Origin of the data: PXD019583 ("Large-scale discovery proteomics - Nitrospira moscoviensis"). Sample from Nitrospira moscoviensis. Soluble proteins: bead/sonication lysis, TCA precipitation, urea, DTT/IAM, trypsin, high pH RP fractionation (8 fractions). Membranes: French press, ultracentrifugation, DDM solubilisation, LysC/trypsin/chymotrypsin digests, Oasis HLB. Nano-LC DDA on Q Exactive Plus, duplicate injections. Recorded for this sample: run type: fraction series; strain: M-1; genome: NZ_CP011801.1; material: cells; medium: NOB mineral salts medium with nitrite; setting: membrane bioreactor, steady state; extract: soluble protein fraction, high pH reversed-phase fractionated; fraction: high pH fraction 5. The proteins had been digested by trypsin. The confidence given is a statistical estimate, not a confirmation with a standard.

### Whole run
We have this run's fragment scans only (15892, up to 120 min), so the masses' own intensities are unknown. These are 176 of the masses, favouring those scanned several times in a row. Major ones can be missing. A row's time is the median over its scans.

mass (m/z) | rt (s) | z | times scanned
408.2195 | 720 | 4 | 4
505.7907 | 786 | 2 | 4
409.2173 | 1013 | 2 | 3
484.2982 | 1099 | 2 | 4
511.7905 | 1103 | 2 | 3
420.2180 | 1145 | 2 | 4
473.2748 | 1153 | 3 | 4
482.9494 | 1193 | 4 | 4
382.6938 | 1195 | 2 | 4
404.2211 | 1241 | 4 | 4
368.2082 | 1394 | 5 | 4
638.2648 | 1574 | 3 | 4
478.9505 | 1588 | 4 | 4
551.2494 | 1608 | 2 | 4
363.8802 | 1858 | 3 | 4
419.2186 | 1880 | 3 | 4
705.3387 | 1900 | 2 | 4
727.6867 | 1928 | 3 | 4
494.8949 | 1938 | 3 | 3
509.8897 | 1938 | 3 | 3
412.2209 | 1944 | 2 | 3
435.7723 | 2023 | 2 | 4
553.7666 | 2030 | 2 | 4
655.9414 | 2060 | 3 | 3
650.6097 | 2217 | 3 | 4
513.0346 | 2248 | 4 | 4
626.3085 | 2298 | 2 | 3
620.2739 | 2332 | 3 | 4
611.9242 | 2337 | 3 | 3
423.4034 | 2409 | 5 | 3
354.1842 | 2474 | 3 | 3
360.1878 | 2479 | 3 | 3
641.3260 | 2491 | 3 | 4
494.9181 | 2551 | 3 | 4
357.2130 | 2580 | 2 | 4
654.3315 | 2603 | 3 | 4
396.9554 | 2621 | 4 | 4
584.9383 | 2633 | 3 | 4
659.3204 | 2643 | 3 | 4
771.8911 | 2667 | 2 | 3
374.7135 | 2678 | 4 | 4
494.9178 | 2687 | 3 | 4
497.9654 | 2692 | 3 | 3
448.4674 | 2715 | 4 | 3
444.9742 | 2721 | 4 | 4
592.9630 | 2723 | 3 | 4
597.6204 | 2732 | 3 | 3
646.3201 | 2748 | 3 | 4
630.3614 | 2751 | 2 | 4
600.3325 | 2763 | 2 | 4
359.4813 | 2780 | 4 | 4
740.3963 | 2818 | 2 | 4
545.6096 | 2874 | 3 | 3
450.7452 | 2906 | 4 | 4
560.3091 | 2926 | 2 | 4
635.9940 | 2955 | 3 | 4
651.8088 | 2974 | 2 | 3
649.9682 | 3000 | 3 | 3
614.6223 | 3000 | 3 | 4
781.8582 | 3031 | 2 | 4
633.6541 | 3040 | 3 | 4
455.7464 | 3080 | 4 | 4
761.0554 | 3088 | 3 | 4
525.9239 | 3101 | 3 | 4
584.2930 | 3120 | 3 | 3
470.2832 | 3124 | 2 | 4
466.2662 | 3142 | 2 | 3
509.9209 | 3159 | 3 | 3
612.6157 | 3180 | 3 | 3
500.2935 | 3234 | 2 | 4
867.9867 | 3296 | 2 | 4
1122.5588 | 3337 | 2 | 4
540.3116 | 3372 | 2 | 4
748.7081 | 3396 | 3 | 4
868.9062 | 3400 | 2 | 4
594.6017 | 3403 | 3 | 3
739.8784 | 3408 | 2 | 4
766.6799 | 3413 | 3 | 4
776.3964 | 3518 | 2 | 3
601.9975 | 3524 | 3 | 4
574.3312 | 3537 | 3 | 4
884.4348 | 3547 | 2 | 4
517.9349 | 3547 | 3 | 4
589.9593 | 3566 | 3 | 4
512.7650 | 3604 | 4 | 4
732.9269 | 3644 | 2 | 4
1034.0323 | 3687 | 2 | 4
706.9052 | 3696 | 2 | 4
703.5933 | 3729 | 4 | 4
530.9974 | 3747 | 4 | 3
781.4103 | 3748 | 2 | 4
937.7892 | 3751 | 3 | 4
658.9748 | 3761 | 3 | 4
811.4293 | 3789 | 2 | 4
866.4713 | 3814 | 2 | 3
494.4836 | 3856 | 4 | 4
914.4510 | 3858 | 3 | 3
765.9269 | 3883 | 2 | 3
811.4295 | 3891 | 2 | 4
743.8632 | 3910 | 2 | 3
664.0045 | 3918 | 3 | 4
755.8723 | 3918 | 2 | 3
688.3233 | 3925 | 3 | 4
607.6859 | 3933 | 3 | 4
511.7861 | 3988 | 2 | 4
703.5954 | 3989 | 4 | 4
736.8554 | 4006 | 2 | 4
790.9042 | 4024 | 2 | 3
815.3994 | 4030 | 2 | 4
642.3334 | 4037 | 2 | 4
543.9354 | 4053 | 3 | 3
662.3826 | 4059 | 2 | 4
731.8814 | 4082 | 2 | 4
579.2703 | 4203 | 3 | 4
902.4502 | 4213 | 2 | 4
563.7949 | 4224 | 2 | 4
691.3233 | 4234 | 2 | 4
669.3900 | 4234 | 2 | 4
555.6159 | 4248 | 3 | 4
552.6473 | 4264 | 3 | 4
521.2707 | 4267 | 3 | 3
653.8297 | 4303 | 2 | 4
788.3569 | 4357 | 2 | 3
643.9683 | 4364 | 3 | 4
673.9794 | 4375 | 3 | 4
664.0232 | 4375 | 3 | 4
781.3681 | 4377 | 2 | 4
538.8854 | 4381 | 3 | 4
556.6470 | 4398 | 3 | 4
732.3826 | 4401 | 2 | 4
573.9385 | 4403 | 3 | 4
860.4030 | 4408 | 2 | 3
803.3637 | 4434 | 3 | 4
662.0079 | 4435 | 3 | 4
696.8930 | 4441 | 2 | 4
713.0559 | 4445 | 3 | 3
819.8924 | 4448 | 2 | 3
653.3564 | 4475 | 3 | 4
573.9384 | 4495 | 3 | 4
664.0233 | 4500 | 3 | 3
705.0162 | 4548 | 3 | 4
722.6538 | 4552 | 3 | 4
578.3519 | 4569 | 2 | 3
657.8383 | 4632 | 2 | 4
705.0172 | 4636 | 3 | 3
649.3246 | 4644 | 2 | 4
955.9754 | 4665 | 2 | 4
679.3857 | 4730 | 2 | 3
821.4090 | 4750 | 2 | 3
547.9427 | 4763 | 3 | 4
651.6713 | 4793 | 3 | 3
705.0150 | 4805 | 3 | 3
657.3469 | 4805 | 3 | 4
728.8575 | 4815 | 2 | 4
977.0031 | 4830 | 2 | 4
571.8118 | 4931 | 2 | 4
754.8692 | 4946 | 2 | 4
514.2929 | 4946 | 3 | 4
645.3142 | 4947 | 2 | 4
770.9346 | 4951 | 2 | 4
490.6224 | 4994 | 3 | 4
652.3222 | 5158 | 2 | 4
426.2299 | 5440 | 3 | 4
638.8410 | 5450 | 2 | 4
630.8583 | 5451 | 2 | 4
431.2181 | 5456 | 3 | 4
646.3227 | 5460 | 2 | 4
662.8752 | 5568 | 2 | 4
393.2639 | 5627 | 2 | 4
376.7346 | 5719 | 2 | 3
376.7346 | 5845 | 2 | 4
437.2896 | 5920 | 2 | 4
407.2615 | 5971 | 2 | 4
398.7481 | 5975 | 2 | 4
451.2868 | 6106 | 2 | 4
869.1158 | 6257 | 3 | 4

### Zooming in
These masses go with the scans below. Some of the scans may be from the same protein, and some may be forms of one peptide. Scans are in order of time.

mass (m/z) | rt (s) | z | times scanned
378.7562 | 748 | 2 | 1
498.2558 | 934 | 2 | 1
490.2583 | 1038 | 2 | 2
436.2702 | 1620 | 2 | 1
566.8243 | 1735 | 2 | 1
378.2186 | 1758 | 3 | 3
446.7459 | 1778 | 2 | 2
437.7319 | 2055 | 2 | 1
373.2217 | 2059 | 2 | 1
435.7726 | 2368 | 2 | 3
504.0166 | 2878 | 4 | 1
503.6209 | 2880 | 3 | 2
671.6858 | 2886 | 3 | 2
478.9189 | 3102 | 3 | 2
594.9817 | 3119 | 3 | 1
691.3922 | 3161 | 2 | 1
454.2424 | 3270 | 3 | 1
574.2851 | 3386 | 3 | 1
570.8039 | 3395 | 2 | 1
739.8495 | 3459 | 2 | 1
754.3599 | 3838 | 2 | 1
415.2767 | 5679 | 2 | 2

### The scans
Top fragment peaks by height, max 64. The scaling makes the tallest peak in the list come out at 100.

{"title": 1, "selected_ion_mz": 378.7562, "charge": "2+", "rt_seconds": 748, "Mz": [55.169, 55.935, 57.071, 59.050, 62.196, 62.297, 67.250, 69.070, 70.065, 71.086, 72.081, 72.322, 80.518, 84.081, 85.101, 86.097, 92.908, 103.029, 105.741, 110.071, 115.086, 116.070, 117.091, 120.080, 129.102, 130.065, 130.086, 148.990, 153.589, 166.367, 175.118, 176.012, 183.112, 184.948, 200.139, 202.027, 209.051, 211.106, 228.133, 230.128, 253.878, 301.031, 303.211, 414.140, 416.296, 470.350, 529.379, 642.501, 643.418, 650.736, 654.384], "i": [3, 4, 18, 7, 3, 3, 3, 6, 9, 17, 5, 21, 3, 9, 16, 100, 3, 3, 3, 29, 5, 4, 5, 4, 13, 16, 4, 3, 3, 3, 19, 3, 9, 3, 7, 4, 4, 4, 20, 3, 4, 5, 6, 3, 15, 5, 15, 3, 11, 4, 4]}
Assignment: IVGALRK
Confidence: highly likely
Not ruled out: none in contention
Annotation:
72.081  Imm-V
84.081  Imm-K-NH3
86.097  Imm-L/I
129.102  y(1)-H2O
130.086  y(1)-NH3
228.133  internal-VGA
303.211  y(2)
416.296  y(3)
643.418  y(6)

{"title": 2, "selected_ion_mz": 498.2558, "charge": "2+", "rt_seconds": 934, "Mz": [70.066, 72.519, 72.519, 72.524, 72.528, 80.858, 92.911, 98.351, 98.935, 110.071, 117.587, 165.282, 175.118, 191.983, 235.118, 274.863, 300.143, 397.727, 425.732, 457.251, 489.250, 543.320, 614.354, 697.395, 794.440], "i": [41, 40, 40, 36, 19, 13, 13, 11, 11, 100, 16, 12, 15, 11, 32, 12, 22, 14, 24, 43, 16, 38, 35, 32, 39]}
Assignment: HPM(+15.99)APALSR
Confidence: almost certain
Not ruled out: none in contention
Annotation:
70.066  Imm-P
110.071  Imm-H
175.118  y(1)
235.118  b(2)
489.250  precursor-H2O++
543.320  y(5)
614.354  y(6)
697.395  y(7)-CH4SO

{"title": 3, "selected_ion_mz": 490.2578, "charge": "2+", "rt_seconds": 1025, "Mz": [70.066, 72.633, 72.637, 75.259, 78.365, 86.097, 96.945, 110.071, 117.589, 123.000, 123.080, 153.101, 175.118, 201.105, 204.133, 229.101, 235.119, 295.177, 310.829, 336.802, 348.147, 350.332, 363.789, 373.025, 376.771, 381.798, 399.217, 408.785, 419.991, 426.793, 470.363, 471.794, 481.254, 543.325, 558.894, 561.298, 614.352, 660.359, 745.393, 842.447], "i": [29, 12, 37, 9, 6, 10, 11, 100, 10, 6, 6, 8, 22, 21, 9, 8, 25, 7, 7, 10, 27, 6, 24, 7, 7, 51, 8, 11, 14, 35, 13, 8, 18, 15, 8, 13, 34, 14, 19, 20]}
Against scan 2, the neutral mass is about 16.00 Da lighter. The peaks in common include scan 2's b(2), y(1), y(5) and y(6).
Assignment: HPMAPALSR
Confidence: almost certain
Not ruled out: none in contention
Annotation:
70.066  Imm-P
86.097  Imm-L/I
110.071  Imm-H
175.118  y(1)
201.105  internal-PM-CO
229.101  internal-PM
235.119  b(2)
348.147  b(3)-H2O
481.254  precursor-H2O++
543.325  y(5)
614.352  y(6)
745.393  y(7)
842.447  y(8)

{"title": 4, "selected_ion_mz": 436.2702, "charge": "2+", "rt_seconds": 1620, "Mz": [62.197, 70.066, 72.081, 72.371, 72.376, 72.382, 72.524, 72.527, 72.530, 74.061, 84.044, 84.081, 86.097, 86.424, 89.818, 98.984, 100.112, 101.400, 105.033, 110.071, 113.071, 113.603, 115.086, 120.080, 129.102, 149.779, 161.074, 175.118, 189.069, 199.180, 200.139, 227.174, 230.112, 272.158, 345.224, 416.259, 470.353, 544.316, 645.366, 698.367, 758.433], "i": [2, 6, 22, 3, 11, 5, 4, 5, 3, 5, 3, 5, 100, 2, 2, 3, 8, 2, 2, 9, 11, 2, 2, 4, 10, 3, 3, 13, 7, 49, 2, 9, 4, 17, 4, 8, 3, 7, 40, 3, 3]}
Assignment: LITQAGLR
Confidence: almost certain
Not ruled out: none in contention
Annotation:
74.061  Imm-T
84.044  Imm-Q-NH3
86.097  Imm-L/I
175.118  y(1)
199.180  a(2)
227.174  b(2)
230.112  internal-TQ
345.224  y(3)
416.259  y(4)
544.316  y(5)
645.366  y(6)

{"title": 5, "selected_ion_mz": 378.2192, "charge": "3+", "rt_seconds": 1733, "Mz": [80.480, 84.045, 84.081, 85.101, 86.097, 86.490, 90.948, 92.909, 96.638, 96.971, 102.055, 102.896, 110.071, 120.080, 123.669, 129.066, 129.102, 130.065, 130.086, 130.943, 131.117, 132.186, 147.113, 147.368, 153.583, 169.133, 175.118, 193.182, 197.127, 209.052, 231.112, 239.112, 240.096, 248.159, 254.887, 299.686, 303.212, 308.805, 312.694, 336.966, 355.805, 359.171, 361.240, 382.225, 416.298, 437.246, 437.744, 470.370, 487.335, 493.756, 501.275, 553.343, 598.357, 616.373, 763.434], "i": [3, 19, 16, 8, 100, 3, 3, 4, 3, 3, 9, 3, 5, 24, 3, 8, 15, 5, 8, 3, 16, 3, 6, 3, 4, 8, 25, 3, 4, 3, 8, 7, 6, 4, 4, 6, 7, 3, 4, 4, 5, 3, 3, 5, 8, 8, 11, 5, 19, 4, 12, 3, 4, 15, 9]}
Assignment: LQQFEALKR
Confidence: almost certain
Not ruled out: none in contention
Annotation:
84.045  Imm-E-H2O
84.081  Imm-K-NH3
86.097  Imm-L/I
102.055  Imm-E
120.080  Imm-F
175.118  y(1)
299.686  y(5)-H2O++
303.212  y(2)
382.225  y(6)++
416.298  y(3)
437.246  y(7)-H2O++
437.744  y(7)-NH3++
487.335  y(4)
501.275  y(8)-H2O++
598.357  y(5)-H2O
616.373  y(5)
763.434  y(6)

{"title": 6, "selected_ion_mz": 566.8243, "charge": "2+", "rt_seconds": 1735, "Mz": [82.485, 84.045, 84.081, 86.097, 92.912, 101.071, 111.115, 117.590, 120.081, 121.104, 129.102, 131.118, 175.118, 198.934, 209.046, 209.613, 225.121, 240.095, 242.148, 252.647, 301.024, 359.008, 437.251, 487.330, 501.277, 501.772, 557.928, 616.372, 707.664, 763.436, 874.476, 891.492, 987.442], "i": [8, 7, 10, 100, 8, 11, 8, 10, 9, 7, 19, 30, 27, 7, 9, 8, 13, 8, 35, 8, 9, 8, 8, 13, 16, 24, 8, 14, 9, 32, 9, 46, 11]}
Same neutral mass as scan 5, at another charge and at about the same time. Recurring here: scan 5's y(1), y(4), y(5) and y(6).
Assignment: LQQFEALKR
Confidence: almost certain
Not ruled out: none in contention
Annotation:
84.045  Imm-E-H2O
84.081  Imm-K-NH3
86.097  Imm-L/I
101.071  Imm-Q
120.081  Imm-F
175.118  y(1)
225.121  b(2)-NH3
242.148  b(2)
437.251  y(7)-H2O++
487.330  y(4)
501.277  y(8)-H2O++
501.772  y(8)-NH3++
616.372  y(5)
763.436  y(6)
874.476  y(7)-NH3
891.492  y(7)

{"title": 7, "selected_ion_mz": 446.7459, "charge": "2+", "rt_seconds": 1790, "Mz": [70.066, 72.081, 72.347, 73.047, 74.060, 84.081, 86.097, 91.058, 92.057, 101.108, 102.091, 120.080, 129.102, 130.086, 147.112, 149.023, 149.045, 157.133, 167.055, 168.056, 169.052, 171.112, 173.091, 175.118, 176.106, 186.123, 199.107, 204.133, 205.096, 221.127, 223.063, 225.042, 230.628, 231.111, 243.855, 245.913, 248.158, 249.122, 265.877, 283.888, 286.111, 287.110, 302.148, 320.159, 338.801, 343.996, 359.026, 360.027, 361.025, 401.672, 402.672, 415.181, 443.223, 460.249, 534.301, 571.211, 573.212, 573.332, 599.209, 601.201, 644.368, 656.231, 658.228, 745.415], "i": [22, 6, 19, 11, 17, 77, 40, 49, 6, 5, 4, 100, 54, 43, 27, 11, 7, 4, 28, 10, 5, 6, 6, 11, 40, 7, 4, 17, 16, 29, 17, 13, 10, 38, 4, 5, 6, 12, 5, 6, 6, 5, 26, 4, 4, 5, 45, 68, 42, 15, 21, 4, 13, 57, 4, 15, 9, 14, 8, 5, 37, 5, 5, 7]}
Assignment: FTALPTSR
Confidence: almost certain
Not ruled out: none in contention
Annotation:
70.066  Imm-P
74.060  Imm-T
86.097  Imm-L/I
120.080  Imm-F
175.118  y(1)
221.127  a(2)
230.628  y(4)++
231.111  b(2)-H2O
249.122  b(2)
302.148  b(3)-H2O
320.159  b(3)
443.223  y(4)-NH3
460.249  y(4)
573.332  y(5)
644.368  y(6)
745.415  y(7)

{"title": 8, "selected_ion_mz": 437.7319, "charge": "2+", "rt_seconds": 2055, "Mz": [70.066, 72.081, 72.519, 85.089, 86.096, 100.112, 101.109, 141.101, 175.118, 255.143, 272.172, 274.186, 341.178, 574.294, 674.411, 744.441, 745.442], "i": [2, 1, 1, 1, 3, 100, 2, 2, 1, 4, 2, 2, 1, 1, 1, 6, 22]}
Assignment: SLSDLSPR
Confidence: about even
Not ruled out: none in contention
Annotation:
70.066  Imm-P
86.096  Imm-L/I
175.118  y(1)
255.143  y(2)-NH3
272.172  y(2)

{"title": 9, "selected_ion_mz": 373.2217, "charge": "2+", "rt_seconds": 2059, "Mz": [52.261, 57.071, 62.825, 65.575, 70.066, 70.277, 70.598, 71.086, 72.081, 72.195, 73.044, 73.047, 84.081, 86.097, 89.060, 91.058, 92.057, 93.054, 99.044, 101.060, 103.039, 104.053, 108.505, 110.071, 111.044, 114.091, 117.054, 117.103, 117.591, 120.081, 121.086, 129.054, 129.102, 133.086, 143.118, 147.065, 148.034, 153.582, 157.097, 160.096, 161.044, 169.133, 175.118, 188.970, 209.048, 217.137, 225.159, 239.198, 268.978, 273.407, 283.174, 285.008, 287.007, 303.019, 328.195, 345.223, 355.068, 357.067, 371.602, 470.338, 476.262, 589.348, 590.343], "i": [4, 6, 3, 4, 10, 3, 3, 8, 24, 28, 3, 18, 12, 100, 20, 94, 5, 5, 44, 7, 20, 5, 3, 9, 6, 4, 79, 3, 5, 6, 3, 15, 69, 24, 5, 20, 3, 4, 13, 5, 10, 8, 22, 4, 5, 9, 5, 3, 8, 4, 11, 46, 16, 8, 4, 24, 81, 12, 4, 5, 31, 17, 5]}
Assignment: GVIMGIR
Confidence: highly likely
Not ruled out: none in contention
Annotation:
72.081  Imm-V
86.097  Imm-L/I
104.053  Imm-M
129.102  a(2)
157.097  b(2)
175.118  y(1)
328.195  y(3)-NH3
345.223  y(3)
476.262  y(4)
589.348  y(5)

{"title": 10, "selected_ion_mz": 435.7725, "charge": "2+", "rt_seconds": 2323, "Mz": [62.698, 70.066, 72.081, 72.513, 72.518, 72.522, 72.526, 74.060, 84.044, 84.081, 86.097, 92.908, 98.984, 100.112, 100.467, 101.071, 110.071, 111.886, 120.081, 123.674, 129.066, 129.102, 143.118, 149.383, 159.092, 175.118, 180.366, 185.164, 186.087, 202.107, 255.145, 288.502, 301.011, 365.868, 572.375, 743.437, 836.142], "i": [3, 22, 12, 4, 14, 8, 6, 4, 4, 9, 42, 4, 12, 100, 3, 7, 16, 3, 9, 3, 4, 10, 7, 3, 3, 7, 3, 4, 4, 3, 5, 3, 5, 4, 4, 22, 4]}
Assignment: GAGLGLAIAK
Confidence: highly likely
Not ruled out: none in contention
Annotation:
84.081  Imm-K-NH3
86.097  Imm-L/I
101.071  a(2)
129.066  b(2)
129.102  y(1)-H2O
186.087  b(3)
572.375  y(6)

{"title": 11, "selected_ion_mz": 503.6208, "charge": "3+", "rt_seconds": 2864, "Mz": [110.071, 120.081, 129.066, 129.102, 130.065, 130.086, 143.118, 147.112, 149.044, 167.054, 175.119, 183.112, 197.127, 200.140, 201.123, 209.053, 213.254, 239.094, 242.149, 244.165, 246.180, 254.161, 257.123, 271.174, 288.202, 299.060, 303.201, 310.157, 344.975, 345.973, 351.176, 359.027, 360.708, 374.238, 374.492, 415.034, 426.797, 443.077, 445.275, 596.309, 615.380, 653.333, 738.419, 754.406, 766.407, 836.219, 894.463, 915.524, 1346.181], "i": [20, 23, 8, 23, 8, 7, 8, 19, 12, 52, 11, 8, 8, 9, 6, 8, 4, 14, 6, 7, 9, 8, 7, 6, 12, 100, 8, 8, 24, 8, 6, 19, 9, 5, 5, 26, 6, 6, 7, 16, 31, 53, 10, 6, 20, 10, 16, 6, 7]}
Assignment: RPNIDGLQLGAAGVK
Confidence: almost certain
Not ruled out: none in contention
Annotation:
129.102  y(1)-H2O
130.086  y(1)-NH3
147.112  y(1)
242.149  internal-LGA
246.180  y(2)
254.161  b(2)
257.123  internal-GAAG
303.201  y(3)
351.176  b(3)-NH3
374.238  y(4)
445.275  y(5)
596.309  b(5)
615.380  y(7)
653.333  b(6)

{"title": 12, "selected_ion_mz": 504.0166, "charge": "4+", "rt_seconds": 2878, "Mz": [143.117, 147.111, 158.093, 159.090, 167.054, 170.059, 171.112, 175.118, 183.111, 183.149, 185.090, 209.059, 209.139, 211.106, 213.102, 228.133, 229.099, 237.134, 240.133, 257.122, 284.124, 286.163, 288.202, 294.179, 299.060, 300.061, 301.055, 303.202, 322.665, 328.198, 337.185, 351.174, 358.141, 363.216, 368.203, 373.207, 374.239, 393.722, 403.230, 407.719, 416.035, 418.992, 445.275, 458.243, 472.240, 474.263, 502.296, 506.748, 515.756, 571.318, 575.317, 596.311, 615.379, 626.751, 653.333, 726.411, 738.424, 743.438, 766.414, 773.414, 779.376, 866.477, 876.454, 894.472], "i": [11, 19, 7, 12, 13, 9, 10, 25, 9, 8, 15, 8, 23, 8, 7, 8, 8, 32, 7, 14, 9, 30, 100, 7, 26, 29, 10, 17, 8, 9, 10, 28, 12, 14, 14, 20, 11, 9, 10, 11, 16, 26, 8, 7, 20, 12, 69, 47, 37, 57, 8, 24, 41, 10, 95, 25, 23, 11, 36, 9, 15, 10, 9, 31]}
Assignment: HVVGNHGLESPLTTPADLR
Confidence: almost certain
Not ruled out: none in contention
Annotation:
158.093  y(1)-NH3
175.118  y(1)
209.139  a(2)
237.134  b(2)
284.124  internal-PAD
286.163  y(5)++
288.202  y(2)
322.665  b(6)++
351.174  b(7)++
403.230  y(3)
407.719  b(8)++
472.240  b(9)++
474.263  y(4)
506.748  b(10)-H2O++
515.756  b(10)++
571.318  y(5)
773.414  y(7)
Probable co-eluting peptide: RPNIDGLQLGAAGVK (3+), giving y(1) 147.111, y(3) 303.202, b(3) 368.203, y(4) 374.239, y(5) 445.275, y(6) 502.296, b(5) 596.311, y(7) 615.379, b(6) 653.333, y(8) 743.438, b(7) 766.414, b(8) 894.472

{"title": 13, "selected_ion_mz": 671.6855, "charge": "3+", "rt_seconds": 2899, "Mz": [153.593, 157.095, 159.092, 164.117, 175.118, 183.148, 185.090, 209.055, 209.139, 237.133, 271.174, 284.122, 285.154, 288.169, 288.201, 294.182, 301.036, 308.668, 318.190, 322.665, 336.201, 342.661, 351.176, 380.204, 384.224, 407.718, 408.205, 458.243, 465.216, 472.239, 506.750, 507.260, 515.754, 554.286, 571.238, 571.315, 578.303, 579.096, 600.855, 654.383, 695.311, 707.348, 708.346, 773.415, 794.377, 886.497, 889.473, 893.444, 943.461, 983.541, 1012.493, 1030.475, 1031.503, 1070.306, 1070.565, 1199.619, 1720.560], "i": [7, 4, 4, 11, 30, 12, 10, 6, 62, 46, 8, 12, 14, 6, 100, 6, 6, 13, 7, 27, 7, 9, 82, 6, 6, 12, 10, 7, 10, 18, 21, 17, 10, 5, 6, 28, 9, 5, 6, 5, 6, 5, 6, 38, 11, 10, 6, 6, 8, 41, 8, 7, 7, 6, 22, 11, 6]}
Same neutral mass as scan 12, in a different charge state and at about the same time. Shared peaks include scan 12's b(7)++, b(8)++, b(9)++, b(10)++, y(1), y(2), y(5) and y(7).
Assignment: HVVGNHGLESPLTTPADLR
Confidence: almost certain
Not ruled out: none in contention
Annotation:
157.095  internal-VG
175.118  y(1)
185.090  internal-SP
209.139  a(2)
237.133  b(2)
271.174  y(2)-NH3
284.122  internal-PAD
288.201  y(2)
318.190  b(3)-H2O
322.665  b(6)++
336.201  b(3)
342.661  b(7)-NH3++
351.176  b(7)++
407.718  b(8)++
472.239  b(9)++
506.750  b(10)-H2O++
507.260  b(5)
515.754  b(10)++
554.286  y(5)-NH3
571.315  y(5)
773.415  y(7)
886.497  y(8)
943.461  b(9)
983.541  y(9)
1012.493  b(10)-H2O
1070.565  y(10)
1199.619  y(11)

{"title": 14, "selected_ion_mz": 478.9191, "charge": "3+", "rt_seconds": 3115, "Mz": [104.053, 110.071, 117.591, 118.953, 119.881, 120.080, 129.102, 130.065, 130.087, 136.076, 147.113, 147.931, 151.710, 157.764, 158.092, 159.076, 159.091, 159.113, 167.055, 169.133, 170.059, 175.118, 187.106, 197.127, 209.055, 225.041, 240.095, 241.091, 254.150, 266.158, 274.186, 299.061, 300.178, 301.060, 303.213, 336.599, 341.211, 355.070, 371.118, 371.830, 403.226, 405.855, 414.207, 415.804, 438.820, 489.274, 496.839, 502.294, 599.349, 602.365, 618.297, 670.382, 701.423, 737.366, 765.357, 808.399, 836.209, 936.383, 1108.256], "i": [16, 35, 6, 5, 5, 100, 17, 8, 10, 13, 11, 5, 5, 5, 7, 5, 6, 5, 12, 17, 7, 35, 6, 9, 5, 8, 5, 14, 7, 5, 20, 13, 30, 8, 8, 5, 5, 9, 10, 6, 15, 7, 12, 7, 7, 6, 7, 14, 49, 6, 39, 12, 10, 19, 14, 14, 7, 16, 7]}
Assignment: RAGEFGFAPVEVR
Confidence: almost certain
Not ruled out: none in contention
Annotation:
120.080  Imm-F
158.092  y(1)-NH3
169.133  internal-PV-CO
175.118  y(1)
197.127  internal-PV
274.186  y(2)
300.178  y(5)++
403.226  y(3)
414.207  b(4)
502.294  y(4)
599.349  y(5)
618.297  b(6)
670.382  y(6)
737.366  a(7)
765.357  b(7)

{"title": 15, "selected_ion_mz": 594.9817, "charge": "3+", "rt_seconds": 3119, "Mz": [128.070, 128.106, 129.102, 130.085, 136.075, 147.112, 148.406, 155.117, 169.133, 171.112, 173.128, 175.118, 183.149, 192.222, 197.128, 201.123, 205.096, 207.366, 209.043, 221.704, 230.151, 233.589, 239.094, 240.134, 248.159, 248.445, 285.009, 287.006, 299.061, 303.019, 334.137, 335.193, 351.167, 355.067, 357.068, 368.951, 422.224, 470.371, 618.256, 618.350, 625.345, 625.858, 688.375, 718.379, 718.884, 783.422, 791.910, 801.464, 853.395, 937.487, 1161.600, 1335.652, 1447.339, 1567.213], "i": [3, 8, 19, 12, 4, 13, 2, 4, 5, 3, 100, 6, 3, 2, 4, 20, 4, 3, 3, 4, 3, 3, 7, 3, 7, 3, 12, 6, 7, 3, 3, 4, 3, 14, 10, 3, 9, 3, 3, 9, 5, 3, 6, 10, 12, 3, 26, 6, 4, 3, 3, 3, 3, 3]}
Assignment: TVFGEQAYRIPVSSTK
Confidence: almost certain
Not ruled out: none in contention
Annotation:
129.102  y(1)-H2O
130.085  y(1)-NH3
136.075  Imm-Y
147.112  y(1)
169.133  internal-PV-CO
173.128  a(2)
197.128  internal-PV
201.123  b(2)
205.096  internal-FG
230.151  y(2)-H2O
248.159  y(2)
334.137  internal-FGE
335.193  y(3)
422.224  y(4)
618.350  y(6)
625.345  y(11)++
718.379  y(13)++
718.884  y(13)++ 13C
791.910  y(14)++

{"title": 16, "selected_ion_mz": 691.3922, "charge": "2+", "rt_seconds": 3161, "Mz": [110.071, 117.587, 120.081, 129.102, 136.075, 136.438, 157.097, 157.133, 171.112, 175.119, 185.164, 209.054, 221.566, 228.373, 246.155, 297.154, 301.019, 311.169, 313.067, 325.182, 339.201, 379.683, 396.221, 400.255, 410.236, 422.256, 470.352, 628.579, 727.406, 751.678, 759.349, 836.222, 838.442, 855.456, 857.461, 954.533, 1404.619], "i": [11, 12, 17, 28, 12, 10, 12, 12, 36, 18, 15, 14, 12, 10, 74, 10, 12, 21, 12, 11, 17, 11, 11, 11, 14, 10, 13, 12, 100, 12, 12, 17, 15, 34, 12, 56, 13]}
Assignment: LGASVVQPVLGDAR
Confidence: highly likely
Not ruled out: none in contention
Annotation:
171.112  b(2)
175.119  y(1)
246.155  y(2)
311.169  b(4)-H2O
410.236  b(5)-H2O
727.406  y(7)
838.442  y(8)-NH3
855.456  y(8)
954.533  y(9)

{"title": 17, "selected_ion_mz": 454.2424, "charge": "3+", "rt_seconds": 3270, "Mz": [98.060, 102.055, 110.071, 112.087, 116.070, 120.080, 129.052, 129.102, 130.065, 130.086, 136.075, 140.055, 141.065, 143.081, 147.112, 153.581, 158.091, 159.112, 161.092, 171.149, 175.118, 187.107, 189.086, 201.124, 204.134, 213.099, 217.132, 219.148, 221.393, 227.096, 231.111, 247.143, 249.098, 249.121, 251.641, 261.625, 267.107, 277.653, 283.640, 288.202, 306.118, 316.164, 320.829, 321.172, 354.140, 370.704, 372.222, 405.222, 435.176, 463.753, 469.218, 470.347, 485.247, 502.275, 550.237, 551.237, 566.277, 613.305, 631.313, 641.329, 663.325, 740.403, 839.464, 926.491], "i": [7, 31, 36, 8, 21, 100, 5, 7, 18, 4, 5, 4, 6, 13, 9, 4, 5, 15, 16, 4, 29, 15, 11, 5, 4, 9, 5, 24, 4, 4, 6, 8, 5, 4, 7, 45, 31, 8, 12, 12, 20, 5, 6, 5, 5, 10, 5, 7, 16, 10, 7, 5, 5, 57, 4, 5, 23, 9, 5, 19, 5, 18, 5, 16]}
Assignment: STFVSVVSHELR
Confidence: almost certain
Not ruled out: none in contention
Annotation:
102.055  Imm-E
110.071  Imm-H
112.087  Imm-R-NH3
120.080  Imm-F
158.091  y(1)-NH3
161.092  a(2)
175.118  y(1)
189.086  b(2)
277.653  y(4)++
288.202  y(2)
321.172  y(5)++
354.140  internal-SHE
370.704  y(6)++
463.753  y(8)++
641.329  y(5)
740.403  y(6)
839.464  y(7)
926.491  y(8)
Probable co-eluting peptide: HEWPIEPFM(+15.99)R (3+), giving b(2) 267.107, y(3) 469.218, b(4) 550.237, y(4) 566.277, b(5) 663.325

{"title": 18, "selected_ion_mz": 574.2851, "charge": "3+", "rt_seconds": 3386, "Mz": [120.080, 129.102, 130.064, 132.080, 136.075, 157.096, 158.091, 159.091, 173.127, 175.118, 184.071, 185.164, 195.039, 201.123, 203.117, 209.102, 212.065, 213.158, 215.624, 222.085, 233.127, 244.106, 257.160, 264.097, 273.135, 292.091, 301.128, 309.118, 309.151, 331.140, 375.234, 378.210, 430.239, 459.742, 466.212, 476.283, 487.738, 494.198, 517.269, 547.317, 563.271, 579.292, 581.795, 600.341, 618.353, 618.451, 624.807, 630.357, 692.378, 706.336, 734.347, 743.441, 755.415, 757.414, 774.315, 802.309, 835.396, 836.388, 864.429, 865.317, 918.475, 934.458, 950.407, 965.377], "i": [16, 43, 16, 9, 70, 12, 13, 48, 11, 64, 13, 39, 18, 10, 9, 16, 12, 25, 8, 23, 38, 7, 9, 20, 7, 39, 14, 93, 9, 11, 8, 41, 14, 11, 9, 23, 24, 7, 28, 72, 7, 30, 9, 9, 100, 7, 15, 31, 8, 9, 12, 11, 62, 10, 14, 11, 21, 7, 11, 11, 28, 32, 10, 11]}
Assignment: GRFDGDGC(+57.02)LLLSPASR
Confidence: highly likely
Not ruled out: none in contention
Annotation:
120.080  Imm-F
158.091  y(1)-NH3
175.118  y(1)
215.624  y(4)++
430.239  y(4)
517.269  y(5)
630.357  y(6)
743.441  y(7)
865.317  b(8)

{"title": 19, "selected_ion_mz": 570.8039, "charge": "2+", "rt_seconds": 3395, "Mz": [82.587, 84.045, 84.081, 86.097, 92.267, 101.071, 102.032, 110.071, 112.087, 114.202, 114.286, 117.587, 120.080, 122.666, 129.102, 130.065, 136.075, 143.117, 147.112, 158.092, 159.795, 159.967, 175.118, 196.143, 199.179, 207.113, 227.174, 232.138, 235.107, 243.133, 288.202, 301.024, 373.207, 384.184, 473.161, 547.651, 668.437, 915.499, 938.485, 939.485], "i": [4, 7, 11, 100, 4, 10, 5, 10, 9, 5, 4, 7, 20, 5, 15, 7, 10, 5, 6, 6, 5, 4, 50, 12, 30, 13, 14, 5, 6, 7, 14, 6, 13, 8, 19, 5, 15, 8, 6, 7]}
Assignment: no confident match

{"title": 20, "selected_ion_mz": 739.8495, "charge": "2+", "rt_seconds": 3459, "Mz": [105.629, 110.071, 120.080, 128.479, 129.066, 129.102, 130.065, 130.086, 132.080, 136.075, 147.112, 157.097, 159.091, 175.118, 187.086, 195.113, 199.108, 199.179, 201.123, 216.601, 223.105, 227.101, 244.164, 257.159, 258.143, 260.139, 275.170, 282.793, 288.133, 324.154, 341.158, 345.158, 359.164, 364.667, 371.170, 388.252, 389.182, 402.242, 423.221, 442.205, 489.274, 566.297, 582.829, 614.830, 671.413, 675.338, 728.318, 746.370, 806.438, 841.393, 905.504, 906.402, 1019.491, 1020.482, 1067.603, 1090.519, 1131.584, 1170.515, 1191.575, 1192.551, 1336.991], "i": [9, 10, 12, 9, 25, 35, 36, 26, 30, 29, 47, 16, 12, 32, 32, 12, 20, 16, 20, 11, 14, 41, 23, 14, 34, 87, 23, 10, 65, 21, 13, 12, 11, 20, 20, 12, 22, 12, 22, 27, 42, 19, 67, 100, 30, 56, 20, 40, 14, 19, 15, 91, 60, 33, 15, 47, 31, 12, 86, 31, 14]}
Assignment: TWTALC(+57.02)AGESGIGR
Confidence: highly likely
Not ruled out: none in contention
Annotation:
159.091  Imm-W
175.118  y(1)
258.143  internal-SGI
260.139  a(2)
288.133  b(2)
345.158  internal-ALC(+57.02)
371.170  b(3)-H2O
389.182  b(3)
402.242  y(4)
442.205  b(4)-H2O
489.274  y(5)
675.338  y(7)
746.370  y(8)
906.402  y(9)
1019.491  y(10)
1090.519  y(11)
1191.575  y(12)

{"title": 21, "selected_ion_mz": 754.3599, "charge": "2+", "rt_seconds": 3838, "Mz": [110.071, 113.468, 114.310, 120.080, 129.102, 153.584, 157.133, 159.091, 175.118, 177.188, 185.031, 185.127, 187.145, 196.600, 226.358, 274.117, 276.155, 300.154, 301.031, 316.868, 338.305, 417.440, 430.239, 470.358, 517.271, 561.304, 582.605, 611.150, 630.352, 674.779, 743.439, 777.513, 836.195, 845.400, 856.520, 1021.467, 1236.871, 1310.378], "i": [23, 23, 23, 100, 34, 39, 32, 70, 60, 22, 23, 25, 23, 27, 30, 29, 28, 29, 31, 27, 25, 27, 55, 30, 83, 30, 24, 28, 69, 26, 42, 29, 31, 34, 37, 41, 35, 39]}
Relative to scan 18, this peptide measures about 213.13 Da lighter. Shared peaks include that scan's y(1), y(4), y(5), y(6) and y(7).
Assignment: FDGDGC(+57.02)LLLSPASR
Confidence: highly likely
Not ruled out: none in contention
Annotation:
120.080  Imm-F
175.118  y(1)
430.239  y(4)
517.271  y(5)
630.352  y(6)
743.439  y(7)
856.520  y(8)

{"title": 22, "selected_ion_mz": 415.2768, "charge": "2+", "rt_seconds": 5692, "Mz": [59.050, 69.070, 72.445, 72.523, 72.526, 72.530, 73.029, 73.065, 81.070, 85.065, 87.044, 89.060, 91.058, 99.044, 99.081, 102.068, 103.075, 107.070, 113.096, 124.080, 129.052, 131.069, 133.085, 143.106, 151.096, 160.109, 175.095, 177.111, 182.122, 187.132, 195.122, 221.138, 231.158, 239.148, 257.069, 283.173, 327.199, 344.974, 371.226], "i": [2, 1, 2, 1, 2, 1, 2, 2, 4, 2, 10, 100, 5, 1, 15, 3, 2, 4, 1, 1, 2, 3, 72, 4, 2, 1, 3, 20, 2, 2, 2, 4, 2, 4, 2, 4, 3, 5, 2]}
Assignment: VKVSLVGK
Confidence: about even
Not ruled out: none in contention
Annotation: no ion series assigned

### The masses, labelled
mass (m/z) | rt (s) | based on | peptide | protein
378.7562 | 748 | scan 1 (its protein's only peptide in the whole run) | IVGALRK | S23 ribosomal protein (A0A0K2GDE1) (rests on one peptide)
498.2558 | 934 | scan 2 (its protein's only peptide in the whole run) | HPM(+15.99)APALSR | Putative Universal stress protein (A0A0K2GEL7) (rests on one peptide)
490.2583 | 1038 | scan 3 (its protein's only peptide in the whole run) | HPMAPALSR | Putative Universal stress protein (A0A0K2GEL7) (rests on one peptide)
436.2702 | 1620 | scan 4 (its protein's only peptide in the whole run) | LITQAGLR | Putative Methyltransferase (A0A0K2GJ46) (rests on one peptide)
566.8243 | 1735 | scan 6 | LQQFEALKR | kdsB
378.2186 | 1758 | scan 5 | LQQFEALKR | kdsB
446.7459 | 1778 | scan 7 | FTALPTSR | kdsB
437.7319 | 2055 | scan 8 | SLSDLSPR (only a guess) | Putative Trehalose-phosphatase (A0A0K2GD95), if the peptide is right
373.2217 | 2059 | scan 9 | GVIMGIR | Putative Trehalose-phosphatase (A0A0K2GD95)
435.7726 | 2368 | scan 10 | GAGLGLAIAK | histidine kinase (A0A0K2GBF4)
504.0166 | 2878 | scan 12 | HVVGNHGLESPLTTPADLR | Putative Trehalose-phosphatase (A0A0K2GD95)
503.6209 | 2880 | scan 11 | RPNIDGLQLGAAGVK | lpd
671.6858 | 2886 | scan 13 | HVVGNHGLESPLTTPADLR | Putative Trehalose-phosphatase (A0A0K2GD95)
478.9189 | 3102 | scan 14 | RAGEFGFAPVEVR | lpd
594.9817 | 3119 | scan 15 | TVFGEQAYRIPVSSTK | fabF
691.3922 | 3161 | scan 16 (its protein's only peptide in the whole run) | LGASVVQPVLGDAR | rsmB (rests on one peptide)
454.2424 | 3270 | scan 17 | STFVSVVSHELR | histidine kinase (A0A0K2GBF4)
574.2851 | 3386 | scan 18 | GRFDGDGC(+57.02)LLLSPASR | cas6
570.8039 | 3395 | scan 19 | unlabelled | -
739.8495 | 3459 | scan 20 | TWTALC(+57.02)AGESGIGR | fabF
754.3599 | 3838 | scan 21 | FDGDGC(+57.02)LLLSPASR | cas6
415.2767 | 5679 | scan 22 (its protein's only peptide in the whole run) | VKVSLVGK (only a guess) | Putative Transcriptional regulator ModE (A0A0K2GAI8), if the peptide is right (rests on one peptide)

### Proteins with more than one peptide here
- Scans 5, 6 and 7: 2 peptides of 3-deoxy-manno-octulosonate cytidylyltransferase (kdsB, A0A0K2GFS3). These scans cover residues 196-203 and 247-255 of its 266 residues.
- Scans 9, 12 and 13: 2 peptides of Putative Trehalose-phosphatase (NITMOv2_2495, A0A0K2GD95). These scans cover residues 83-101 and 217-223 of its 272 residues. Scan 8 may belong here too.
- Scans 10 and 17: 2 peptides of histidine kinase (NITMOv2_1865, A0A0K2GBF4). These scans cover residues 549-560 and 734-743 of its 779 residues.
- Scans 11 and 14: 2 peptides of Dihydrolipoyl dehydrogenase (lpd, A0A0K2GJQ9). These scans cover residues 59-71 and 261-275 of its 455 residues.
- Scans 15 and 20: 2 peptides of 3-oxoacyl-[acyl-carrier-protein] synthase 2 (fabF, A0A0K2G906). These scans cover residues 27-40 and 323-338 of its 416 residues.
- Scans 18 and 21: 2 peptides of CRISPR-associated protein, Cas6-related (cas6, A0A0K2GAP6). These scans cover residues 47-62 of its 197 residues.